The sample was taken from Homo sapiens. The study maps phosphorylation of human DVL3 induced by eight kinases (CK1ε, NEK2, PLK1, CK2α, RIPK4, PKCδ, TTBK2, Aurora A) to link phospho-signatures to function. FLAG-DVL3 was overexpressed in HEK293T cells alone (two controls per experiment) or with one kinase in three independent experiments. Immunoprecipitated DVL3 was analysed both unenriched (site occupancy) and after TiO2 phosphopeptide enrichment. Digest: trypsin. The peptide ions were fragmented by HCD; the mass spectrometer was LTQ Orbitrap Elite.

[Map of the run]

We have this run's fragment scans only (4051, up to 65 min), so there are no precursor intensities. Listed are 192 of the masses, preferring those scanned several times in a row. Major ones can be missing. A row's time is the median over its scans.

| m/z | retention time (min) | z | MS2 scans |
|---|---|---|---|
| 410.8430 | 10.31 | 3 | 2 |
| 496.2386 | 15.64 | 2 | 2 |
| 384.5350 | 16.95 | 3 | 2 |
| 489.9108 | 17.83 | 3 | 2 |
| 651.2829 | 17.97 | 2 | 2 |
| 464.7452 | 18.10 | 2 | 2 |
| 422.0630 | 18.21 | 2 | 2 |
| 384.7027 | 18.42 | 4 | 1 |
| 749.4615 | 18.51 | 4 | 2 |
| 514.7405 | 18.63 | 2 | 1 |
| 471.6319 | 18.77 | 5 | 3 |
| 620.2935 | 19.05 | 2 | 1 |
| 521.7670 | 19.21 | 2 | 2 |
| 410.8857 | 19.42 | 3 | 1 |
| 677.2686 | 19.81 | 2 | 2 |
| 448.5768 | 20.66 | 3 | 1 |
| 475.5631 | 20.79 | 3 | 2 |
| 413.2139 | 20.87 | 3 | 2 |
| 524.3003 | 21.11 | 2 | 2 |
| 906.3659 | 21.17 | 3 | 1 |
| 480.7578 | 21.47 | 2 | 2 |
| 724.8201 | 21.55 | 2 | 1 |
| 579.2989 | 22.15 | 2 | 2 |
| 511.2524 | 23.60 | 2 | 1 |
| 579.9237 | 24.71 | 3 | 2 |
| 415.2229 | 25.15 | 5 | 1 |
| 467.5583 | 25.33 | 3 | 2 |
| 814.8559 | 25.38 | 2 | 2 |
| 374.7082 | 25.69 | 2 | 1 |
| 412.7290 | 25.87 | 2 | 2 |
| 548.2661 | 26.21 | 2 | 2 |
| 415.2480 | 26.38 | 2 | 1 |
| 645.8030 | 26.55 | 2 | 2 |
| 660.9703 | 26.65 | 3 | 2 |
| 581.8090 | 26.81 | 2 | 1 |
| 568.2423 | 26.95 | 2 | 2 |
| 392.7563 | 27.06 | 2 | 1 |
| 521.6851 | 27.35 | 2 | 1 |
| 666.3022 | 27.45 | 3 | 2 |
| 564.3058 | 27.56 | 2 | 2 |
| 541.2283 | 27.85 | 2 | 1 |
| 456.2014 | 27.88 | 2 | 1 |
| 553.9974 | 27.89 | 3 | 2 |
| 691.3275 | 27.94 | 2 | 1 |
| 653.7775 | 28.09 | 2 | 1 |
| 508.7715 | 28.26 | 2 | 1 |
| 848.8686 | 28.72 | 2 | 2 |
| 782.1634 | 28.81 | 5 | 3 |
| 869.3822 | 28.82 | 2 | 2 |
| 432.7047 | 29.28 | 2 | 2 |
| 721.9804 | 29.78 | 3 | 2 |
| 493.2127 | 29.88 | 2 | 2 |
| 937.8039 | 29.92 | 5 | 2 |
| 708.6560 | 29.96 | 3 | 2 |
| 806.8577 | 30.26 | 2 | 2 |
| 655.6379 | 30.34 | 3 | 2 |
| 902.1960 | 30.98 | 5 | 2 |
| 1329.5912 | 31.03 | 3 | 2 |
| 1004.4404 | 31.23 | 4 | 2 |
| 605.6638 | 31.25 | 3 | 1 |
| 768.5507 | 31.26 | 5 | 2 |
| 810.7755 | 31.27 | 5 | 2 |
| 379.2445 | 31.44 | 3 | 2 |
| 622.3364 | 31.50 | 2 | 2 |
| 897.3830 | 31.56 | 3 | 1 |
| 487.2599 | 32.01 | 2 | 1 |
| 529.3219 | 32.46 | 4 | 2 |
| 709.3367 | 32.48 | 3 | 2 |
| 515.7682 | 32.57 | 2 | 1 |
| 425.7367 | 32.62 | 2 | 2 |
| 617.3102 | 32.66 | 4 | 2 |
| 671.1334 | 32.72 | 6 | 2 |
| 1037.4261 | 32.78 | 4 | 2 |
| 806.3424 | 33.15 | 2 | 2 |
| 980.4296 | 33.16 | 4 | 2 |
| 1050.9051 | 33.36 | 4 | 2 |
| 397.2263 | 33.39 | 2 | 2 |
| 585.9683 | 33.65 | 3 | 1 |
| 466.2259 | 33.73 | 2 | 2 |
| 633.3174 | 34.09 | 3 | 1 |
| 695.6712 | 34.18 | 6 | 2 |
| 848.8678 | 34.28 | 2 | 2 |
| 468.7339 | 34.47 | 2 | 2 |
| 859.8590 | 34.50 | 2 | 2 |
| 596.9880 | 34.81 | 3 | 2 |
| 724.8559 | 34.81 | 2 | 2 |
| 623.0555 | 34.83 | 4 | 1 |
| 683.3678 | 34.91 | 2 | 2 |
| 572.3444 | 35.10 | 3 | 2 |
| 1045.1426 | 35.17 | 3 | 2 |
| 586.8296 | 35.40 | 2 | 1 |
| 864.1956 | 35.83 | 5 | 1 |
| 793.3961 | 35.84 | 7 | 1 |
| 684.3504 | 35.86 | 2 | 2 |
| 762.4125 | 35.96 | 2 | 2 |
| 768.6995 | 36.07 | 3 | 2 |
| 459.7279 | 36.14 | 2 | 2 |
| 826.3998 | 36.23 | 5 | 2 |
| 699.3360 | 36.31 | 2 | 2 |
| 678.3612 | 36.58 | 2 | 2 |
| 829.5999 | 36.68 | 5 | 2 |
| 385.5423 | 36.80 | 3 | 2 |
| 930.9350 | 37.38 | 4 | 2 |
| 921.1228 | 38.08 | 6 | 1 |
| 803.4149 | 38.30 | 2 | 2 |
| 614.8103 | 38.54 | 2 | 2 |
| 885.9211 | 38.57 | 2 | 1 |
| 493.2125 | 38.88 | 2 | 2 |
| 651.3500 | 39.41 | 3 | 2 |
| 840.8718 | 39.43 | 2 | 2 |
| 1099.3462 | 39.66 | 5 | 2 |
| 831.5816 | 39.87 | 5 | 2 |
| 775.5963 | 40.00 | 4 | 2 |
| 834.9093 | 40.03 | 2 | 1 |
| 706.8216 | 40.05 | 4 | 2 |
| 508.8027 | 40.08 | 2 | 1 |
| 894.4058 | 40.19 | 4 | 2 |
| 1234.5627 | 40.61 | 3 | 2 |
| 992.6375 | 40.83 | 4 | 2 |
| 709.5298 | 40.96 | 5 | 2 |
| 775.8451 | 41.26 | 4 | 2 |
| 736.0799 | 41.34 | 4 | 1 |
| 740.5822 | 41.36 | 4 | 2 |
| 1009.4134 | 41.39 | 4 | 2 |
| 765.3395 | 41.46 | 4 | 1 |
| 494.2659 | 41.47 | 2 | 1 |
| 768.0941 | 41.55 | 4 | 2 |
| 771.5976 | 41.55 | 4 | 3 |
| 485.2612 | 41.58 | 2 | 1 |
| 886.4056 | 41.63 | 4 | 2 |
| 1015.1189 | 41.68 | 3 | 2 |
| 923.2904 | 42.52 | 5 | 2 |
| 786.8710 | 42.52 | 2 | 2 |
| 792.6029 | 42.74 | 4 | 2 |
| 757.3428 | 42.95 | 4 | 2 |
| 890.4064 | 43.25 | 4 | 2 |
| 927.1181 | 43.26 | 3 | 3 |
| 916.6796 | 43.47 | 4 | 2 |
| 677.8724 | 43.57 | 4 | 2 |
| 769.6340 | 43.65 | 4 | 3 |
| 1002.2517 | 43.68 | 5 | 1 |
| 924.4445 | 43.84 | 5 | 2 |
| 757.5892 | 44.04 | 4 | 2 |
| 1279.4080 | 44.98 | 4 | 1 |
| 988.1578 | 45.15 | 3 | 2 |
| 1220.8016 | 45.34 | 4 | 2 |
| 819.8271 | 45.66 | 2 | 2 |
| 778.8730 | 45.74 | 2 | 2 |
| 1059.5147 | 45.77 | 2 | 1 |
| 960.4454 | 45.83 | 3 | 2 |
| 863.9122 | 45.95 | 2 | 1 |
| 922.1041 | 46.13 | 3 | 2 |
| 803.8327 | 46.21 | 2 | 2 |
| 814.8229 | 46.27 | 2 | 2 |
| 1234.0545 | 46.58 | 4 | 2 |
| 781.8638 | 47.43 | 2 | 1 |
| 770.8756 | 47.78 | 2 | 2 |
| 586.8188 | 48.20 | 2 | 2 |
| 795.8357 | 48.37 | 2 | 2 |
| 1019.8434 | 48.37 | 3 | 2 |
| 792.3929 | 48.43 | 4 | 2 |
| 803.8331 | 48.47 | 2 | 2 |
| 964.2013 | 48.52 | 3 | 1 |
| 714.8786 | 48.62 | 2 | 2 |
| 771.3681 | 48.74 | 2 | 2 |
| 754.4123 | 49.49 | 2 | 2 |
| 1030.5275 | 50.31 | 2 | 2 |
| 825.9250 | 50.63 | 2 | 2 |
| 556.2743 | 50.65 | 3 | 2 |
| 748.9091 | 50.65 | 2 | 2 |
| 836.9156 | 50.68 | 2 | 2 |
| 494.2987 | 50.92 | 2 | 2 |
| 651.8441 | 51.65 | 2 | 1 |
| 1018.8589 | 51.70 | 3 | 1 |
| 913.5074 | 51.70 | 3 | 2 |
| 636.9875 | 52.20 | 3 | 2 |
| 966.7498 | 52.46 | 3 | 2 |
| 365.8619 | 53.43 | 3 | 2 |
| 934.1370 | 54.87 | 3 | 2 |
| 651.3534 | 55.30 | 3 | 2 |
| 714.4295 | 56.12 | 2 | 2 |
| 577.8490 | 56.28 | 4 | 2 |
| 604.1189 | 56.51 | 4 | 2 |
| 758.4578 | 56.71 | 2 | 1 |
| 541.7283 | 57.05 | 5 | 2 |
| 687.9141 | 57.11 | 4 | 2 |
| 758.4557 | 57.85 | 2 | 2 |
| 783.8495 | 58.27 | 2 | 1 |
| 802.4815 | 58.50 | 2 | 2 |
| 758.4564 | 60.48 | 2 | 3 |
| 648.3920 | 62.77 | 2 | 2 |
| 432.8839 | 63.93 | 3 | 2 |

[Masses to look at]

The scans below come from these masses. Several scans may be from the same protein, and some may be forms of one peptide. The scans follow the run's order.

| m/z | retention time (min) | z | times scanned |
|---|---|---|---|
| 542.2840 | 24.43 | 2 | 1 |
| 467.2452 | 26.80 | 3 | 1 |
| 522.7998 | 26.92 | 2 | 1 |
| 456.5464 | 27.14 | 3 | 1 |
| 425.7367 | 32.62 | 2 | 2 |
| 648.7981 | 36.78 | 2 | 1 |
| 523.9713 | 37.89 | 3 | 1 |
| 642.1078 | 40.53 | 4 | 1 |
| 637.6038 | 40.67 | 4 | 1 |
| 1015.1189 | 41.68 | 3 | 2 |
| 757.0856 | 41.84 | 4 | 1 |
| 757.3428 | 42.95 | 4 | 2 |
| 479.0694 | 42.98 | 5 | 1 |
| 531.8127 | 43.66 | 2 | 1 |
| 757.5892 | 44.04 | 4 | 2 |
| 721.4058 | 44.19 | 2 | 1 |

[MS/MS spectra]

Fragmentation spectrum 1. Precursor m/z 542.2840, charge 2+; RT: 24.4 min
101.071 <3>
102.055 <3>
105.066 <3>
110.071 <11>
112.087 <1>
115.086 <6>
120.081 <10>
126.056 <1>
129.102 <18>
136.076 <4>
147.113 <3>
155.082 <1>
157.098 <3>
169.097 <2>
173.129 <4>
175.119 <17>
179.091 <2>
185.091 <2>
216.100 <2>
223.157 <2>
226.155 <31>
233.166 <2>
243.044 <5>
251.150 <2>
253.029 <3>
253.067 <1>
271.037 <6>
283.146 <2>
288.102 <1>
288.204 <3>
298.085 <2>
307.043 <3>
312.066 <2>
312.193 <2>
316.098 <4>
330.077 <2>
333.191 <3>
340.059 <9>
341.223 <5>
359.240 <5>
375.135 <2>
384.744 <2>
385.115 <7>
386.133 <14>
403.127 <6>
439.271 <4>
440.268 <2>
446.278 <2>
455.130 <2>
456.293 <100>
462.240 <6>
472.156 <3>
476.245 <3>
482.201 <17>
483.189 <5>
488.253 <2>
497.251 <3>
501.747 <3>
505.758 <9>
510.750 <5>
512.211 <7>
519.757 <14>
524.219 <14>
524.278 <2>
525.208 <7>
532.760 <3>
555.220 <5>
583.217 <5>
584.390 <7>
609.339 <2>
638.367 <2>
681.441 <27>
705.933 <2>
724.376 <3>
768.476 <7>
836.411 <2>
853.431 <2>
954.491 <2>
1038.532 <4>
Peptide candidates:
- C[+125.0477]SSPKPALR | strong
What each peak is: 456.293 y4; 681.441 y6; 175.119 y1; 385.115 b3-18; 768.476 y7; 584.390 y5; 403.127 b3; 359.240 y3; 341.223 y6(2+); 439.271 y4-17; 316.098 b2; 288.204 y2; 298.085 b2-18; 384.744 y7(2+); 375.135 a3; 288.102 a2; 112.087 immonium R-17

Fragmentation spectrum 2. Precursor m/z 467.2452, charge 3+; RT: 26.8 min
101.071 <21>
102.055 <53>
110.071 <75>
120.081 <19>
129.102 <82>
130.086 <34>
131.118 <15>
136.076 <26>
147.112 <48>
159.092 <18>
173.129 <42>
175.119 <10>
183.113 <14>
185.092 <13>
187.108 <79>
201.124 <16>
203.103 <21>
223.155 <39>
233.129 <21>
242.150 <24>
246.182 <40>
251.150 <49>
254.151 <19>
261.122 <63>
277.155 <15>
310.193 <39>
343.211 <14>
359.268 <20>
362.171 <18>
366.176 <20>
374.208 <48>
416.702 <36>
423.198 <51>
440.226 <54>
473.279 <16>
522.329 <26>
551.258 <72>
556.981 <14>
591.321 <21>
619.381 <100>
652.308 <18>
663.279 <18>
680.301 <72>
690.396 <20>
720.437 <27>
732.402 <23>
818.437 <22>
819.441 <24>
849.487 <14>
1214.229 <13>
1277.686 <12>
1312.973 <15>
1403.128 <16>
Peptide candidates:
- HLDGQETPYLVK | very strong
What each peak is: 619.381 y5; 129.102 y1-18; 110.071 immonium H; 680.301 b6; 551.258 b5; 261.122 int(PY); 102.055 immonium E; 423.198 b4; 251.150 b2; 147.112 y1; 374.208 int(PYL); 246.182 y2; 223.155 a2; 310.193 y5(2+); 130.086 y1-17; 720.437 y6; 522.329 y4; 136.076 immonium Y; 101.071 immonium Q; 233.129 int(PY-28); 359.268 y3; 366.176 b3; 663.279 b6-17; 652.308 a6; 362.171 int(TPY); 473.279 int(PYLV); 277.155 int(YL); 849.487 y7

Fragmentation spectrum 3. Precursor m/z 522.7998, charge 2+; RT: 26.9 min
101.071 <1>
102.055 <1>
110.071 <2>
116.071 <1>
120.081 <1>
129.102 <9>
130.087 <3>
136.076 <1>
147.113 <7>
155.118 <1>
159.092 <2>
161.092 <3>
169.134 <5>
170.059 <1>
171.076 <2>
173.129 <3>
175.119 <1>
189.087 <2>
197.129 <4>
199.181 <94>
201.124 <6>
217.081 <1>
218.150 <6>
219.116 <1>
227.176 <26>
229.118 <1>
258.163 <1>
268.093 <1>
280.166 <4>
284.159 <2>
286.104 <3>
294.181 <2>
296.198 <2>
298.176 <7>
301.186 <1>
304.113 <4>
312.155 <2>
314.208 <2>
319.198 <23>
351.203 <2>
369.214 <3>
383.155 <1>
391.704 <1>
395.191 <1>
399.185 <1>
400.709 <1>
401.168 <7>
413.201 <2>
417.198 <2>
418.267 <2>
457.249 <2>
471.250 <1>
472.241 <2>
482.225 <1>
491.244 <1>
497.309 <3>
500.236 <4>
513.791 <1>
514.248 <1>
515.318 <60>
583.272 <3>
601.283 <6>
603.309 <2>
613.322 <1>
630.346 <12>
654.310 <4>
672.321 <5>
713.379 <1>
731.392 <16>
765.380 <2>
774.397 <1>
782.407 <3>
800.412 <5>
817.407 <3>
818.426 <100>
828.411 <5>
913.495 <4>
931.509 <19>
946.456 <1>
Peptide candidates:
- LLSTDPVTAK | very strong
What each peak is: 818.426 y8; 199.181 a2; 515.318 y5; 227.176 b2; 319.198 y3; 931.509 y9; 731.392 y7; 630.346 y6; 129.102 y1-18; 401.168 int(STDP); 298.176 int(PVT); 147.113 y1; 218.150 y2; 201.124 y2-17; 800.412 y8-18; 169.134 int(PV-28); 280.166 int(PVT-18); 197.129 int(PV); 304.113 int(STD); 913.495 y9-18; 497.309 y5-18; 286.104 int(STD-18); 369.214 int(PVTA); 130.087 y1-17; 161.092 int(ST-28); 418.267 y4; 413.201 int(TDPV); 314.208 b3; 171.076 int(ST-18); 417.198 int(LSTD); 312.155 int(DPV); 189.087 int(ST); 296.198 b3-18; 457.249 y9-18(2+); 713.379 y7-18; 217.081 int(TD); 400.709 y8-18(2+); 613.322 y6-17; 258.163 y5(2+); 301.186 y3-18; 513.791 prec-18(2+)

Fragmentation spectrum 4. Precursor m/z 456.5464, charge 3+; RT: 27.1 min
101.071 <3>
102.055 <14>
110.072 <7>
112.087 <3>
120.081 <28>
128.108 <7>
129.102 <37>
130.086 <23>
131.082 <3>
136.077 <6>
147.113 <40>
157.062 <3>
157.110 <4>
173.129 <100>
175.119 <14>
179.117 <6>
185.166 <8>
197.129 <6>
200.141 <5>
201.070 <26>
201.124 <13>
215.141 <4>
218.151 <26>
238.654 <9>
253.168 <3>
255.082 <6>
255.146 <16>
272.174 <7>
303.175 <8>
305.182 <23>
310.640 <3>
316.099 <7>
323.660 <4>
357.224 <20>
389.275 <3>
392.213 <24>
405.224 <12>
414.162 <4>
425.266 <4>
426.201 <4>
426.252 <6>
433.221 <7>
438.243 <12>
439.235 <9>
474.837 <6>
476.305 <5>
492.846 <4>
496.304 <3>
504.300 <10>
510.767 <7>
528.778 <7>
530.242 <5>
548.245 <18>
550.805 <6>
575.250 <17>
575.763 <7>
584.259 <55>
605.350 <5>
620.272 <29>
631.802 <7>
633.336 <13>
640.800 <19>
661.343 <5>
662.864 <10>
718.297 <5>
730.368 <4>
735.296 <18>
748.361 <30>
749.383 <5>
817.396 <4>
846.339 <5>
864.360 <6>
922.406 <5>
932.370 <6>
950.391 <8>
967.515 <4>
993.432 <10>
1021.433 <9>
Peptide candidates:
- SIRFEDC[+125.0477]SSAK | strong
What each peak is: 173.129 a2; 584.259 y9(2+); 147.113 y1; 129.102 y1-18; 748.361 b6; 620.272 y5; 120.081 immonium F; 218.151 y2; 392.213 y4; 305.182 y3; 130.086 y1-17; 357.224 b3; 640.800 y10(2+); 735.296 y6; 548.245 int(RFED); 575.250 y9-18(2+); 102.055 immonium E; 201.124 b2; 633.336 b5; 504.300 b4; 316.099 int(C[+125.0477]S); 631.802 y10-18(2+); 433.221 int(RFE); 179.117 b3(2+); 200.141 y2-18; 846.339 y7-18; 310.640 y5(2+); 112.087 immonium R-17

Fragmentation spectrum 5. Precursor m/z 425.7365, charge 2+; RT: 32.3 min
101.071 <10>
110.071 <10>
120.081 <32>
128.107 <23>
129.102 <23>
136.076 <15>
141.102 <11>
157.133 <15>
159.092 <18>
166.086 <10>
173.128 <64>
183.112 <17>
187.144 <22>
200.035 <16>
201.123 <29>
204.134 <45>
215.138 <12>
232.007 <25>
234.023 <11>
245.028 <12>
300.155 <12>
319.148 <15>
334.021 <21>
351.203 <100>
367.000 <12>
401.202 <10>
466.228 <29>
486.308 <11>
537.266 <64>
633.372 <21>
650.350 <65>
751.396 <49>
Peptide candidates:
- VTLADFKG | very strong
What each peak is: 351.203 y3; 650.350 y6; 173.128 a2; 537.266 y5; 751.396 y7; 204.134 y2; 120.081 immonium F; 201.123 b2; 466.228 y4; 187.144 int(TL-28); 183.112 b2-18; 215.138 int(TL); 300.155 int(LAD); 401.202 int(TLAD)

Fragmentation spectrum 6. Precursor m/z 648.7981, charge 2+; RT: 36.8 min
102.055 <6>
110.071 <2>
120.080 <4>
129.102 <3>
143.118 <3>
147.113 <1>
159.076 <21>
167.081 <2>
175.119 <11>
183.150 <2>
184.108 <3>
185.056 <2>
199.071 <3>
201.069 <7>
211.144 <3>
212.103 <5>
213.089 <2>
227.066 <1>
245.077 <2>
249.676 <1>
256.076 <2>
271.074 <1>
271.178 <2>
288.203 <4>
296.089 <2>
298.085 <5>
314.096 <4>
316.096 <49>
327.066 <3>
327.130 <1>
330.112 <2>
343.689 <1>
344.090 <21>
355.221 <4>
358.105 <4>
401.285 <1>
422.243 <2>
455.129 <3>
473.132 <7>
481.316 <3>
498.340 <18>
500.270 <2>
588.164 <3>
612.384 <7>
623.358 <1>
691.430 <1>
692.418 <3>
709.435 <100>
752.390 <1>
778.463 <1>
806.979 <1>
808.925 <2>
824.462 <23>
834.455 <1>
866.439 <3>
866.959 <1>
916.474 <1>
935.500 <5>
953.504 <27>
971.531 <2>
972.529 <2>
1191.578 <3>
Peptide candidates:
- DC[+125.0477]EDPNPLIR | strong
What each peak is: 709.435 y6; 316.096 a2; 953.504 y8; 824.462 y7; 344.090 b2; 498.340 y4; 175.119 y1; 612.384 y5; 473.132 b3; 102.055 immonium E; 212.103 int(PN); 935.500 y8-18; 288.203 y2; 358.105 int(C[+125.0477]E); 355.221 y6(2+); 211.144 int(PL); 184.108 int(PN-28); 588.164 b4; 481.316 y4-17; 183.150 int(PL-28); 330.112 int(C[+125.0477]E-28); 213.089 int(DP); 271.178 y2-17; 245.077 int(ED); 327.130 int(DPN); 401.285 y3; 227.066 int(ED-18)

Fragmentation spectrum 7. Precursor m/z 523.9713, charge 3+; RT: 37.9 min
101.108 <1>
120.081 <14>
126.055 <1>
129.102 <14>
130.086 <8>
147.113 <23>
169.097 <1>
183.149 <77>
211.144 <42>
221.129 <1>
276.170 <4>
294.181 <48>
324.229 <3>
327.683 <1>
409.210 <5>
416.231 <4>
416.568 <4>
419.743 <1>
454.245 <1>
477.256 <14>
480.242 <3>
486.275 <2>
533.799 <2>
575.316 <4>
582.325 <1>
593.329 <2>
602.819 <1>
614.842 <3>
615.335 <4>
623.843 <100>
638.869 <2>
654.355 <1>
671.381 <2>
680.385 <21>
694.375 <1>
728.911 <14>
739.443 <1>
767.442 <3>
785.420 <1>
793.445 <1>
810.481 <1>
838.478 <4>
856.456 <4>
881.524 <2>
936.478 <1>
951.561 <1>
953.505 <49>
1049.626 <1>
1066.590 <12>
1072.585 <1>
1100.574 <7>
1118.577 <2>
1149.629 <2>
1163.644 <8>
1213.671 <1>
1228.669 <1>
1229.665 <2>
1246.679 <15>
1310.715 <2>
Peptide candidates:
- LPLPAERVTLADFK | very strong
What each peak is: 623.843 y11(2+); 183.149 a2; 294.181 y2; 211.144 b2; 147.113 y1; 680.385 y12(2+); 1246.679 y11; 120.081 immonium F; 129.102 y1-18; 728.911 y13(2+); 130.086 y1-17; 409.210 y3; 615.335 y11-17(2+); 575.316 y10(2+); 416.568 y11(3+) iso1; 276.170 y2-18; 416.231 y11(3+); 480.242 y4; 324.229 b3; 614.842 y11-18(2+); 1149.629 y10; 638.869 b12(2+); 593.329 y5; 671.381 y12-18(2+); 486.275 y13(3+); 1229.665 y11-18 iso1; 169.097 int(PA); 1228.669 y11-18; 654.355 int(PAERVT); 101.108 immonium K; 694.375 y6; 793.445 y7

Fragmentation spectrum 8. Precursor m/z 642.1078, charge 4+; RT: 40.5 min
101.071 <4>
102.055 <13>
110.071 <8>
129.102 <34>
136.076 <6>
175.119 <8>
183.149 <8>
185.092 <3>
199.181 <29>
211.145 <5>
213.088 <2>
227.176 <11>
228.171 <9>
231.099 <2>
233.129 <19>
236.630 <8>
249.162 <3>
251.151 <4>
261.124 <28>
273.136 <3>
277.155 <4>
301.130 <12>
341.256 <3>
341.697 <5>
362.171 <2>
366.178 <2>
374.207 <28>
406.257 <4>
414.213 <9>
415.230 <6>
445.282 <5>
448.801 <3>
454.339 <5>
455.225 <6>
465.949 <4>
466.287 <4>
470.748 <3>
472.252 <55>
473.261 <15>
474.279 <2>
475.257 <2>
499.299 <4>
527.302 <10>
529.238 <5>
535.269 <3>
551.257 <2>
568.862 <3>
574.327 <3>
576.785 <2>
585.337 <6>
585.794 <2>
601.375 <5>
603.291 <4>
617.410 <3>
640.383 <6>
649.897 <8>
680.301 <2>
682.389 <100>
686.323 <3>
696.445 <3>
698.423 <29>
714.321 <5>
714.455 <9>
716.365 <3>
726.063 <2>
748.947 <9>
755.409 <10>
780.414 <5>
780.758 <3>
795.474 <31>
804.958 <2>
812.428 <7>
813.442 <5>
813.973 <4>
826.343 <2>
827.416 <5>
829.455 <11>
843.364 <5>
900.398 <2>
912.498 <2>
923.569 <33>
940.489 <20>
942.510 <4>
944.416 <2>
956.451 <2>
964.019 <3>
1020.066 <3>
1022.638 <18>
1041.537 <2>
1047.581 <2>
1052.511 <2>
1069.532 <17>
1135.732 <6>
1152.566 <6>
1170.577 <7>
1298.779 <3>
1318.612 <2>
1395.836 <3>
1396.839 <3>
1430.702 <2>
Peptide candidates:
- IIYHLDGQETPYLVKLPLPAER | very strong
What each peak is: 682.389 y6; 472.252 y4; 923.569 y8; 795.474 y7; 698.423 y12(2+); 199.181 a2; 374.207 int(PYL); 261.124 int(PY); 940.489 b8; 233.129 int(PY-28); 1022.638 y9; 1069.532 b9; 102.055 immonium E; 301.130 int(YH); 227.176 b2; 755.409 b6; 527.302 b4; 714.455 int(PYLVKL); 414.213 int(IYH); 228.171 int(VK); 748.947 y13(2+); 649.897 y11(2+); 183.149 int(LP-28); 175.119 y1; 236.630 y4(2+); 110.071 immonium H; 1170.577 b10; 812.428 b7; 640.383 b5; 1152.566 b10-18; 1135.732 y10; 455.225 y4-17; 136.076 immonium Y; 585.337 y5; 341.697 y6(2+); 211.145 int(LP); 601.375 int(PYLVK); 454.339 int(LVKL); 780.414 y20(3+); 529.238 int(YHLD); 942.510 b16(2+); 251.151 int(HL); 277.155 int(IY); 101.071 immonium Q; 466.287 y12(3+) iso1; 465.949 y12(3+); 1020.066 y18(2+); 341.256 int(LVK); 470.748 b8(2+); 273.136 int(YH-28); 1396.839 y12 iso1; 1395.836 y12; 535.269 b9(2+); 1298.779 y11; 249.162 int(IY-28); 362.171 int(TPY); 231.099 int(ET); 912.498 a8; 366.178 int(HLD); 1047.581 b18(2+); 585.794 b10(2+); 1041.537 a9; 726.063 y19(3+); 804.958 y14-17(2+); 1430.702 b12; 475.257 int(TPYL); 576.785 b10-18(2+); 213.088 int(ET-18); 1052.511 b9-17

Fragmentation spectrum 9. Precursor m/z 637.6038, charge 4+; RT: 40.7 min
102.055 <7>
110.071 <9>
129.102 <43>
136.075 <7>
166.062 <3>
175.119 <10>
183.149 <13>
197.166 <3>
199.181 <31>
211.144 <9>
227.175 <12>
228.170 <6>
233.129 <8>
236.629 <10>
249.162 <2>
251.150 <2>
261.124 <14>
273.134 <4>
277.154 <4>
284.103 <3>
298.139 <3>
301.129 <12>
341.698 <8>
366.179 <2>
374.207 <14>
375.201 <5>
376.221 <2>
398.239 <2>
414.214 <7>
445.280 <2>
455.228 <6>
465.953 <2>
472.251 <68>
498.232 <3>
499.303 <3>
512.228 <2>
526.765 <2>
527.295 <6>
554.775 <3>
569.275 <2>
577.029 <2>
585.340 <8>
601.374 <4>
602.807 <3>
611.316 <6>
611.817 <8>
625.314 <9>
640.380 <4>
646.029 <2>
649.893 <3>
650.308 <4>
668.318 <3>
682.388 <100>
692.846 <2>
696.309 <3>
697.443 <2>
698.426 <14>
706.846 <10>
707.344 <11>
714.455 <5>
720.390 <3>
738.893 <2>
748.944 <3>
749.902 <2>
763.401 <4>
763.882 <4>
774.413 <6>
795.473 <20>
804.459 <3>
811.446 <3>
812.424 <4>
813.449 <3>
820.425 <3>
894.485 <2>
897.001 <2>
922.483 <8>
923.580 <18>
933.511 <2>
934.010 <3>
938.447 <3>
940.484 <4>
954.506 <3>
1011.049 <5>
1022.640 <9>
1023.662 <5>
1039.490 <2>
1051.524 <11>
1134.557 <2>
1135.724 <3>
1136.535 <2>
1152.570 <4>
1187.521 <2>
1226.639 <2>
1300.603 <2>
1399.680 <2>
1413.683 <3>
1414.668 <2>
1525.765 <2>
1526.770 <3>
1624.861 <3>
Compared with scan 8, the neutral mass is about 18.02 Da lighter. Recurring here: scan 8's y7, y8, y9, y10, y11(2+), y12(2+), y12(3+) and y13(2+). Shifted by that mass, divided by the ion's charge: that scan's b9 to 1051.524, b10 to 1152.570, b16(2+) to 933.511, y18(2+) to 1011.049, y20(3+) to 774.413.
Peptide candidates:
- IIYHLDGQE(-18.01)TPYLVKLPLPAER | strong
What each peak is: 682.388 y6; 472.251 y4; 199.181 a2; 795.473 y7; 923.580 y8; 698.426 y12(2+); 374.207 int(PYL); 261.124 int(PY); 183.149 int(LP-28); 227.175 b2; 301.129 int(YH); 1051.524 b9; 707.344 b12(2+) iso1; 236.629 y4(2+); 175.119 y1; 706.846 b12(2+); 625.314 b11(2+); 211.144 int(LP); 1022.640 y9; 110.071 immonium H; 233.129 int(PY-28); 585.340 y5; 341.698 y6(2+); 922.483 b8-18; 136.075 immonium Y; 102.055 immonium E; 414.214 int(IYH); 228.170 int(VK); 527.295 b4; 774.413 y20(3+); 455.228 y4-17; 375.201 y3; 714.455 int(PYLVKL); 1011.049 y18(2+); 940.484 b8; 1152.570 b10; 273.134 int(YH-28); 640.380 b5; 763.401 b13(2+); 601.374 int(PYLVK); 812.424 b7; 277.154 int(IY); 499.303 a4; 649.893 y11(2+); 1135.724 y10; 934.010 b16(2+) iso1; 1526.770 b13 iso1; 1624.861 b14; 804.459 y14(2+); 298.139 int(PAE); 748.944 y13(2+); 954.506 y17(2+); 465.953 y12(3+); 251.150 int(HL); 1134.557 b10-18; 398.239 y7(2+); 1525.765 b13; 366.179 int(HLD); 933.511 b16(2+); 897.001 y16(2+); 376.221 int(YLV)

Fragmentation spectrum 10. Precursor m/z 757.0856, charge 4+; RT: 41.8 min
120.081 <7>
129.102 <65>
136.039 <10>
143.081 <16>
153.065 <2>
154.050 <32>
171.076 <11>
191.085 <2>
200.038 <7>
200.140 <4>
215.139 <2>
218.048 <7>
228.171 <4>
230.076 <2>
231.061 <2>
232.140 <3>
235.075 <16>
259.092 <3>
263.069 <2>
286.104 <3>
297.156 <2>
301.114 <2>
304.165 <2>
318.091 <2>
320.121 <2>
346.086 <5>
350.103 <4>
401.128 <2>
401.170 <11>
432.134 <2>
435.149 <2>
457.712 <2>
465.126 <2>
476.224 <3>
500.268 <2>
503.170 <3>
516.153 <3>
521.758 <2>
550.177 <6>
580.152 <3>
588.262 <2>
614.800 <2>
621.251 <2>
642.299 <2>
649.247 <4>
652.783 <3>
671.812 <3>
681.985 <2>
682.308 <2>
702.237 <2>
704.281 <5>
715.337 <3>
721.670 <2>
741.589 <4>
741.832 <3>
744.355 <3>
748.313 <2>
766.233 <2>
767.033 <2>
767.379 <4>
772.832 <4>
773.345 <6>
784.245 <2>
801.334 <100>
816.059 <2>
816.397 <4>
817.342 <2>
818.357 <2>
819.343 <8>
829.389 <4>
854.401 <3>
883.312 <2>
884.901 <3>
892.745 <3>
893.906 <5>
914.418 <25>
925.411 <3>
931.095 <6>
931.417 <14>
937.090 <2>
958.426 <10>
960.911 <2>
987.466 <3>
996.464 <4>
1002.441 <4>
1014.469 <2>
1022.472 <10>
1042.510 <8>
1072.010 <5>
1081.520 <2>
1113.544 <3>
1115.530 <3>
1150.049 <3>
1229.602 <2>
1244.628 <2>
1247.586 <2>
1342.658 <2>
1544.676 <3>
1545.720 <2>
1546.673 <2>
Peptide candidates: no reliable match

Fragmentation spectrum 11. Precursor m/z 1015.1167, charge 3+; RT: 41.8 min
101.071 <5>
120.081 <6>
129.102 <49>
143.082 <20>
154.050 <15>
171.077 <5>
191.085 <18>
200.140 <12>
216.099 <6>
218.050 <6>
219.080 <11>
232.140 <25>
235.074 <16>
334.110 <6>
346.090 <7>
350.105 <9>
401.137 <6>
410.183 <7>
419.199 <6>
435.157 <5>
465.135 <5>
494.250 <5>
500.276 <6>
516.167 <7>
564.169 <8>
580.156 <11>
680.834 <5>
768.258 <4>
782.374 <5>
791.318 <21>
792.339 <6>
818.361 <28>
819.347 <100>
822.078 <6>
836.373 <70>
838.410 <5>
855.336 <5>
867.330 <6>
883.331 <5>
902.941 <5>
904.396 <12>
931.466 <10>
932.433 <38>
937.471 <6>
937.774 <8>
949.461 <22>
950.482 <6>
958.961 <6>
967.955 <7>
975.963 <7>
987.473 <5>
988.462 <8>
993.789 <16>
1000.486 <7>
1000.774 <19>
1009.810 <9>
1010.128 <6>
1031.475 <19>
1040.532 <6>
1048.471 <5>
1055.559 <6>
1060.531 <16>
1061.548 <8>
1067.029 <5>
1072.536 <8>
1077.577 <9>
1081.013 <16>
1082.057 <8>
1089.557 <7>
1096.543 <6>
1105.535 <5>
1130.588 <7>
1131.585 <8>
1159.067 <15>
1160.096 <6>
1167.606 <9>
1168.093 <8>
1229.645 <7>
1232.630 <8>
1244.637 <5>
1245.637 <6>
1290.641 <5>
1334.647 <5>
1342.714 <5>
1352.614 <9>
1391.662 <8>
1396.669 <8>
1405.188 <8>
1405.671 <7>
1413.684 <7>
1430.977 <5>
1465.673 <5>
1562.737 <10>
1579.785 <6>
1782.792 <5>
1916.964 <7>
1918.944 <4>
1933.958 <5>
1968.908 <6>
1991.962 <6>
Peptide candidates:
- SM[+15.9949]DDDFGVVKEEISDDNAKLPC[+125.0477]FN[+0.9840]GR | strong
What each peak is: 819.347 y6; 932.433 y7; 232.140 y2; 1031.475 y17(2+); 235.074 b2; 993.789 prec-64(3+); 1060.531 y8; 1081.013 y18(2+); 1159.067 y20(2+); 580.156 b5; 350.105 b3; 346.090 int(DDD); 410.183 y6(2+); 120.081 immonium F; 500.276 int(KEEI); 465.135 b4; 171.077 b2-64; 883.331 b8

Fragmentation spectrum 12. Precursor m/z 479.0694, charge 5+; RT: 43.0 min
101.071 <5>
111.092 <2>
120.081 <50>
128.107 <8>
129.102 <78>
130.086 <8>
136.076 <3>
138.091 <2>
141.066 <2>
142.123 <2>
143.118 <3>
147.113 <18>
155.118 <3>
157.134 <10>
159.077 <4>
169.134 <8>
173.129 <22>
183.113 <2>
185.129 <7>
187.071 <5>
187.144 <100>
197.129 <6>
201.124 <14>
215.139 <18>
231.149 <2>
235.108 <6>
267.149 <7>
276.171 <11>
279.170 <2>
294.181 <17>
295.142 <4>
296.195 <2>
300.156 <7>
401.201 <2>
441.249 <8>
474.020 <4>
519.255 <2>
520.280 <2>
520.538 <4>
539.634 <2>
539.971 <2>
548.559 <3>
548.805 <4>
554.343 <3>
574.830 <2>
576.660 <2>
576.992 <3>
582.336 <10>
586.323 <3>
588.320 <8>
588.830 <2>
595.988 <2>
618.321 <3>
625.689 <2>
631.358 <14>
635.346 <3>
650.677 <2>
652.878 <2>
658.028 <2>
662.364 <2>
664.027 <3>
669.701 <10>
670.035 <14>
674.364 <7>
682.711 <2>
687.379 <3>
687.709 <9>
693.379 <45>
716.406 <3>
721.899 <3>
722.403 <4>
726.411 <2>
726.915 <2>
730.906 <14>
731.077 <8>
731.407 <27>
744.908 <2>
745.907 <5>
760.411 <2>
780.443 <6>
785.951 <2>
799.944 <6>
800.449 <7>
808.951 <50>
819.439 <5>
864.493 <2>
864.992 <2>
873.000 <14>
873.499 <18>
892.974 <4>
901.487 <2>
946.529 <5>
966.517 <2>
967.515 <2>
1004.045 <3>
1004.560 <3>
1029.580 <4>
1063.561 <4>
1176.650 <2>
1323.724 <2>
Peptide candidates:
- VTLADFKGVLQRPSYKFFFK | very strong
What each peak is: 187.144 int(TL-28); 129.102 y1-18; 808.951 y13(2+); 120.081 immonium F; 693.379 y17(3+); 173.129 a2; 873.499 y14(2+) iso1; 147.113 y1; 215.139 int(TL); 294.181 y2; 730.906 y11(2+); 873.000 y14(2+); 670.035 y16(3+) iso1; 201.124 b2; 631.358 y15(3+); 276.171 y2-18; 669.701 y16(3+); 582.336 y14(3+); 157.134 int(LA-28); 731.077 y18(3+); 588.320 y4; 441.249 y3; 130.086 y1-17; 267.149 int(FF-28); 300.156 int(LAD); 800.449 y13-18(2+) iso1; 674.364 y10(2+); 185.129 int(LA); 197.129 int(TL-18); 780.443 y12(2+); 799.944 y13-18(2+); 101.071 immonium Q; 946.529 y15(2+); 187.071 int(AD); 722.403 y11-18(2+) iso1; 295.142 int(FF); 1063.561 y8; 159.077 int(AD-28); 1004.045 y16(2+); 136.076 immonium Y; 716.406 y5; 721.899 y11-18(2+); 296.195 b3-18; 864.992 y14-17(2+) iso1; 183.113 b2-18; 539.971 y13(3+) iso1; 967.515 y7 iso1; 966.517 y7; 401.201 int(TLAD); 539.634 y13(3+); 864.493 y14-17(2+)

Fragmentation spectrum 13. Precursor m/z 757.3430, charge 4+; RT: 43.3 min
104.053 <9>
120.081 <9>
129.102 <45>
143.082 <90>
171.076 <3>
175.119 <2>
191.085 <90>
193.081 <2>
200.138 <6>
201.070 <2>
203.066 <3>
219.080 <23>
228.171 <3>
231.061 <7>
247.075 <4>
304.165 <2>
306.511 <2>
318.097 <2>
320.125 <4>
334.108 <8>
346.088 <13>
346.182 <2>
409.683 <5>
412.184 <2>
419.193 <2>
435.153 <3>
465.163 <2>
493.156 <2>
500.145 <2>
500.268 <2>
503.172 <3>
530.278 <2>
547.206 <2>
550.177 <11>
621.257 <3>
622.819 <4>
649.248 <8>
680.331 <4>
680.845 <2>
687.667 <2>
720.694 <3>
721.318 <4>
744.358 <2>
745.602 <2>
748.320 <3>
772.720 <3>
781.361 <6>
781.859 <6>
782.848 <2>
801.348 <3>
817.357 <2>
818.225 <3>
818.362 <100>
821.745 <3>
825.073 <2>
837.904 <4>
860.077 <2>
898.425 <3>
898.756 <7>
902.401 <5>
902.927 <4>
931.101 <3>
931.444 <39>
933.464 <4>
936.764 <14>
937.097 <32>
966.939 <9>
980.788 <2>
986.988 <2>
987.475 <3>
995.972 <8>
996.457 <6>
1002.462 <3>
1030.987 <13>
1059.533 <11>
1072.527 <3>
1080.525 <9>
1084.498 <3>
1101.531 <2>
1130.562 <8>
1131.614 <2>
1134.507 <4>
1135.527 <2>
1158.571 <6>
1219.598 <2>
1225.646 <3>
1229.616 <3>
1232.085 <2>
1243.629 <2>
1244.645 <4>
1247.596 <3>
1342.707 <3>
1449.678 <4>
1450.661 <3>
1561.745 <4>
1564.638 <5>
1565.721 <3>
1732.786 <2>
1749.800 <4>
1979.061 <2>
Peptide candidates:
- SMDDDFGVVKEEISDDNAKLPC[+125.0477]FNGR | strong
What each peak is: 818.362 y6; 191.085 a2; 931.444 y7; 937.097 y24(3+) iso1; 219.080 b2; 936.764 y24(3+); 346.088 int(DDD); 1030.987 y17(2+); 1059.533 y8; 104.053 immonium M; 966.939 y16(2+); 1080.525 y18(2+); 120.081 immonium F; 1130.562 y9; 334.108 b3; 898.756 y23(3+) iso1; 231.061 int(DD); 781.859 y13(2+) iso1; 781.361 y13(2+); 200.138 int(AK); 1158.571 y20(2+); 409.683 y6(2+); 247.075 int(MD); 622.819 y10(2+); 721.318 y5; 837.904 y14(2+); 1244.645 y10; 320.125 int(DFG); 680.331 y11(2+); 772.720 y20(3+); 435.153 int(DDFG); 821.745 y21(3+); 801.348 y6-17; 203.066 int(SD); 898.425 y23(3+); 228.171 int(VK); 720.694 y18(3+); 687.667 y17(3+); 419.193 int(DFGV); 493.156 int(DDDF); 304.165 int(FGV); 318.097 int(SDD); 175.119 y1; 346.182 y3; 530.278 y8(2+); 1232.085 y21(2+); 201.070 b2-18; 860.077 y22(3+)

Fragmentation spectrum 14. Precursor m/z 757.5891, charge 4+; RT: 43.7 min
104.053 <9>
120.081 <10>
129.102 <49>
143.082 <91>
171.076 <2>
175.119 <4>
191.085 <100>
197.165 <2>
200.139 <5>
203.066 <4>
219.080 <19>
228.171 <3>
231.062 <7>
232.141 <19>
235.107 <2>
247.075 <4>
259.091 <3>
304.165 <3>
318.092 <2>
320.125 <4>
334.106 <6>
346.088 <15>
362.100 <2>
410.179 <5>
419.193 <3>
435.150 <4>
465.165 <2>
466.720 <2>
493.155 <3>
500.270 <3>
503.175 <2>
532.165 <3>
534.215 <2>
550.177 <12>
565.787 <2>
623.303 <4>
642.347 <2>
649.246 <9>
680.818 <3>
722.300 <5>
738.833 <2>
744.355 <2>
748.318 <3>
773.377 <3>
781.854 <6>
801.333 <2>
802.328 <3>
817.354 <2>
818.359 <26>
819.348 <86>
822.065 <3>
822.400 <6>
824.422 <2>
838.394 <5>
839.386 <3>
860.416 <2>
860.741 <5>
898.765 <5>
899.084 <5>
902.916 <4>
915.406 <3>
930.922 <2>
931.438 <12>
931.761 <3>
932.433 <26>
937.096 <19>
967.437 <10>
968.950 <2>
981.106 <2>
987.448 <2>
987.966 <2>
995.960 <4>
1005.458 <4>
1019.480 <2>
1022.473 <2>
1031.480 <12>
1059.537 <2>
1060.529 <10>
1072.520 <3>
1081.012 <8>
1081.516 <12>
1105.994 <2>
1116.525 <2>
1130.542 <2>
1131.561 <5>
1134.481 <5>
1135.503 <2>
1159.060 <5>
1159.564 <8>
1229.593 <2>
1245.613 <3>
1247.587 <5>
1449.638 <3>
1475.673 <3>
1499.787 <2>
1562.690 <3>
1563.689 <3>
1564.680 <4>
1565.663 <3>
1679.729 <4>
Against scan 13, the neutral mass is about 0.98 Da heavier. Recurring here: scan 13's b2, b3 and y1. Moved by the same mass, divided by the ion's charge: scan 13's y5 to 722.300, y6 to 819.348, y6(2+) to 410.179, y7 to 932.433, y8 to 1060.529.
Peptide candidates:
- SMDDDFGVVKEEISDDNAKLPC[+125.0477]FN[+0.9840]GR | strong
What each peak is: 191.085 a2; 819.348 y6; 932.433 y7; 232.141 y2; 219.080 b2; 937.096 y24(3+); 346.088 int(DDD); 1031.480 y17(2+); 1081.516 y18(2+) iso1; 967.437 y16(2+); 120.081 immonium F; 1060.529 y8; 104.053 immonium M; 1159.564 y20(2+) iso1; 1081.012 y18(2+); 231.062 int(DD); 781.854 y13(2+); 822.400 y21(3+) iso1; 334.106 b3; 722.300 y5; 898.765 y23(3+); 410.179 y6(2+); 200.139 int(AK); 1131.561 y9; 838.394 y14(2+); 1159.060 y20(2+); 1564.680 y13 iso2; 320.125 int(DFG); 203.066 int(SD); 435.150 int(DDFG); 623.303 y10(2+); 902.916 y15(2+); 175.119 y1; 247.075 int(MD); 493.155 int(DDDF); 1072.520 y18-17(2+); 419.193 int(DFGV); 680.818 y11(2+); 1563.689 y13 iso1; 228.171 int(VK); 802.328 y6-17; 500.270 int(KEEI); 1562.690 y13; 822.065 y21(3+); 1245.613 y10; 915.406 y7-17; 1475.673 y12; 304.165 int(FGV); 466.720 y7(2+); 318.092 int(SDD); 860.416 y22(3+); 1022.473 y17-18(2+); 362.100 int(MDD); 1130.542 y19(2+)

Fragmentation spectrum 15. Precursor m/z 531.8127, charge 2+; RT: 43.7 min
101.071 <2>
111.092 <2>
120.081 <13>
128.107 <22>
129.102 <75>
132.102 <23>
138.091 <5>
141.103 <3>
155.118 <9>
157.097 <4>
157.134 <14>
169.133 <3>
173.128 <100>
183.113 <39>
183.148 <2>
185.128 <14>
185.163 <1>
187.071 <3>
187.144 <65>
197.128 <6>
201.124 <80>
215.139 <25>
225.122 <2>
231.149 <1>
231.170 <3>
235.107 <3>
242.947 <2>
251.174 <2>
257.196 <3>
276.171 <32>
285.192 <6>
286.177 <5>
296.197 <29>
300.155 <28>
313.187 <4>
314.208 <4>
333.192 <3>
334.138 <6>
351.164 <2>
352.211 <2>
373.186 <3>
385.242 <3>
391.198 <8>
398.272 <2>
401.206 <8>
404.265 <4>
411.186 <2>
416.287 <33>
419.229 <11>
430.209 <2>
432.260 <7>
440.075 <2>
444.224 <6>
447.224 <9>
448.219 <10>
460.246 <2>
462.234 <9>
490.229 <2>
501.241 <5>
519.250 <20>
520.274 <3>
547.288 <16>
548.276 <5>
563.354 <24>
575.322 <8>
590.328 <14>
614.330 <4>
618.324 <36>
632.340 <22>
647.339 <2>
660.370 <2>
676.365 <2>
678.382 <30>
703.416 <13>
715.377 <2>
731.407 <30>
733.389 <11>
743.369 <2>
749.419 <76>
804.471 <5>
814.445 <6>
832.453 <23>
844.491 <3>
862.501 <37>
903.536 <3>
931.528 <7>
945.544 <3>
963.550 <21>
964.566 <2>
Relative to scan 5, this peptide measures about 212.15 Da heavier. Shared peaks include that scan's b2. Shifted by that mass: that scan's y2 to 416.287 (y4 here), y3 to 563.354 (y5 here), y4 to 678.382 (y6 here), y5 to 749.419 (y7 here), y6 to 862.501 (y8 here).
Peptide candidates:
- VTLADFKGVL | very strong
What each peak is: 173.128 a2; 201.124 b2; 749.419 y7; 129.102 int(GV-28); 187.144 int(TL-28); 183.113 b2-18; 862.501 y8; 416.287 y4; 276.171 int(FK); 678.382 y6; 731.407 y7-18; 296.197 b3-18; 300.155 int(LAD); 215.139 int(TL); 563.354 y5; 832.453 b8; 132.102 y1; 963.550 y9; 157.134 int(LA-28); 185.128 int(LA); 120.081 immonium F; 448.219 int(DFKG); 447.224 int(LADF); 462.234 int(ADFK); 401.206 int(TLAD); 391.198 int(DFK); 931.528 b9; 432.260 int(FKGV); 814.445 b8-18; 334.138 int(ADF); 197.128 int(TL-18); 285.192 int(KGV); 286.177 int(TLA); 157.097 int(GV); 314.208 b3; 844.491 y8-18; 231.170 y2; 187.071 int(AD); 945.544 y9-18; 385.242 b4; 333.192 int(FKG); 660.370 y6-18; 647.339 b6

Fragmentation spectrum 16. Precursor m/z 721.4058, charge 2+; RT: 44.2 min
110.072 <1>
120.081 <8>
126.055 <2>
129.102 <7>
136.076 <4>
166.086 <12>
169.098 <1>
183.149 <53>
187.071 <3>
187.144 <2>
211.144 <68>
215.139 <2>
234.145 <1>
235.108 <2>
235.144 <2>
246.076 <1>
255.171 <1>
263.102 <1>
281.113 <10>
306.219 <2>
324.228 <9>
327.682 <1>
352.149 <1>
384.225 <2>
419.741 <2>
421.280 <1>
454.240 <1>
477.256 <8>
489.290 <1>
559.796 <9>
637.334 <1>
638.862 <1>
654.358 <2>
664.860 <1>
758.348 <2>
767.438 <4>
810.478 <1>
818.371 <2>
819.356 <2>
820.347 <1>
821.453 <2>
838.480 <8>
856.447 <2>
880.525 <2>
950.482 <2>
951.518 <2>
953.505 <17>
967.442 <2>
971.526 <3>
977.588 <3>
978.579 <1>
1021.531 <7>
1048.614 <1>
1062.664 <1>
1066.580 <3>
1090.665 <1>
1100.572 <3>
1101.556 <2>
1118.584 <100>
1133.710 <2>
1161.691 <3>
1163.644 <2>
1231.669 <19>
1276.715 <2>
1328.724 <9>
Relative to scan 7, the neutral mass is about 128.10 Da lighter. Shared peaks include that scan's b2, b3 and b12(2+). Moved by the same mass: scan 7's y2 to 166.086 (y1 here), y3 to 281.113 (y2 here), y4 to 352.149 (y3 here), y10 to 1021.531 (y9 here), y11 to 1118.584 (y10 here).
Peptide candidates:
- LPLPAERVTLADF | very strong
What each peak is: 1118.584 y10; 211.144 b2; 183.149 a2; 1231.669 y11; 166.086 y1; 281.113 y2; 1328.724 y12; 324.228 b3; 559.796 y10(2+); 120.081 immonium F; 1021.531 y9; 1161.691 b11; 187.071 int(AD); 977.588 b9; 1100.572 y10-18; 654.358 int(PAERVT); 1276.715 b12; 821.453 y7; 950.482 y8; 306.219 b3-18; 1101.556 y10-17; 215.139 int(TL); 187.144 int(TL-28); 1133.710 a11; 1090.665 b10; 352.149 y3; 1062.664 a10; 638.862 b12(2+); 664.860 y12(2+); 421.280 b4; 489.290 b9(2+); 263.102 y2-18; 454.240 int(PAER); 169.098 int(PA)

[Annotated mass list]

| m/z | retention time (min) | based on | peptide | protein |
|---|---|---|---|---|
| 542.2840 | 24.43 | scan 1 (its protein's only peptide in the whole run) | C[+125.0477]SSPKPALR | COPG2 (rests on one peptide) |
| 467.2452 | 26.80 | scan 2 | HLDGQETPYLVK | DVL3 |
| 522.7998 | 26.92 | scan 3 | LLSTDPVTAK | AP2B1 |
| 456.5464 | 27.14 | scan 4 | SIRFEDC[+125.0477]SSAK | DHX15 |
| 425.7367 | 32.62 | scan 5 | VTLADFKG | DVL3 |
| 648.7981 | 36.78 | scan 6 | DC[+125.0477]EDPNPLIR | AP2B1 (or a close relative) |
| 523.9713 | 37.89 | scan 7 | LPLPAERVTLADFK | DVL3 |
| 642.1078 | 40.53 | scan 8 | IIYHLDGQETPYLVKLPLPAER | DVL3 |
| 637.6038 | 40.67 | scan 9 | IIYHLDGQE(-18.01)TPYLVKLPLPAER | DVL3 |
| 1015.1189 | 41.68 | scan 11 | SM[+15.9949]DDDFGVVKEEISDDNAKLPC[+125.0477]FN[+0.9840]GR | DVL3 |
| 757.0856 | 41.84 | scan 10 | unknown | - |
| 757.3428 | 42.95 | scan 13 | SMDDDFGVVKEEISDDNAKLPC[+125.0477]FNGR | DVL3 |
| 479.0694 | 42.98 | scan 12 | VTLADFKGVLQRPSYKFFFK | DVL3 |
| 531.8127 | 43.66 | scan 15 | VTLADFKGVL | DVL3 |
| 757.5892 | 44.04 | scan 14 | SMDDDFGVVKEEISDDNAKLPC[+125.0477]FN[+0.9840]GR | DVL3 |
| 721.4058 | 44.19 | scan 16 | LPLPAERVTLADF | DVL3 |

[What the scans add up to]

- Scans 2, 5, 7, 8, 9, 11, 12, 13, 14, 15 and 16: 8 peptides of Segment polarity protein dishevelled homolog DVL-3 (DVL3, Q92997). These scans cover residues 6-73 of its 716 residues.
- Scans 3 and 6: 2 peptides of AP-2 complex subunit beta (AP2B1, P63010). These scans cover residues 94-103 and 529-538 of its 937 residues. 1 of the peptides could also come from a close relative.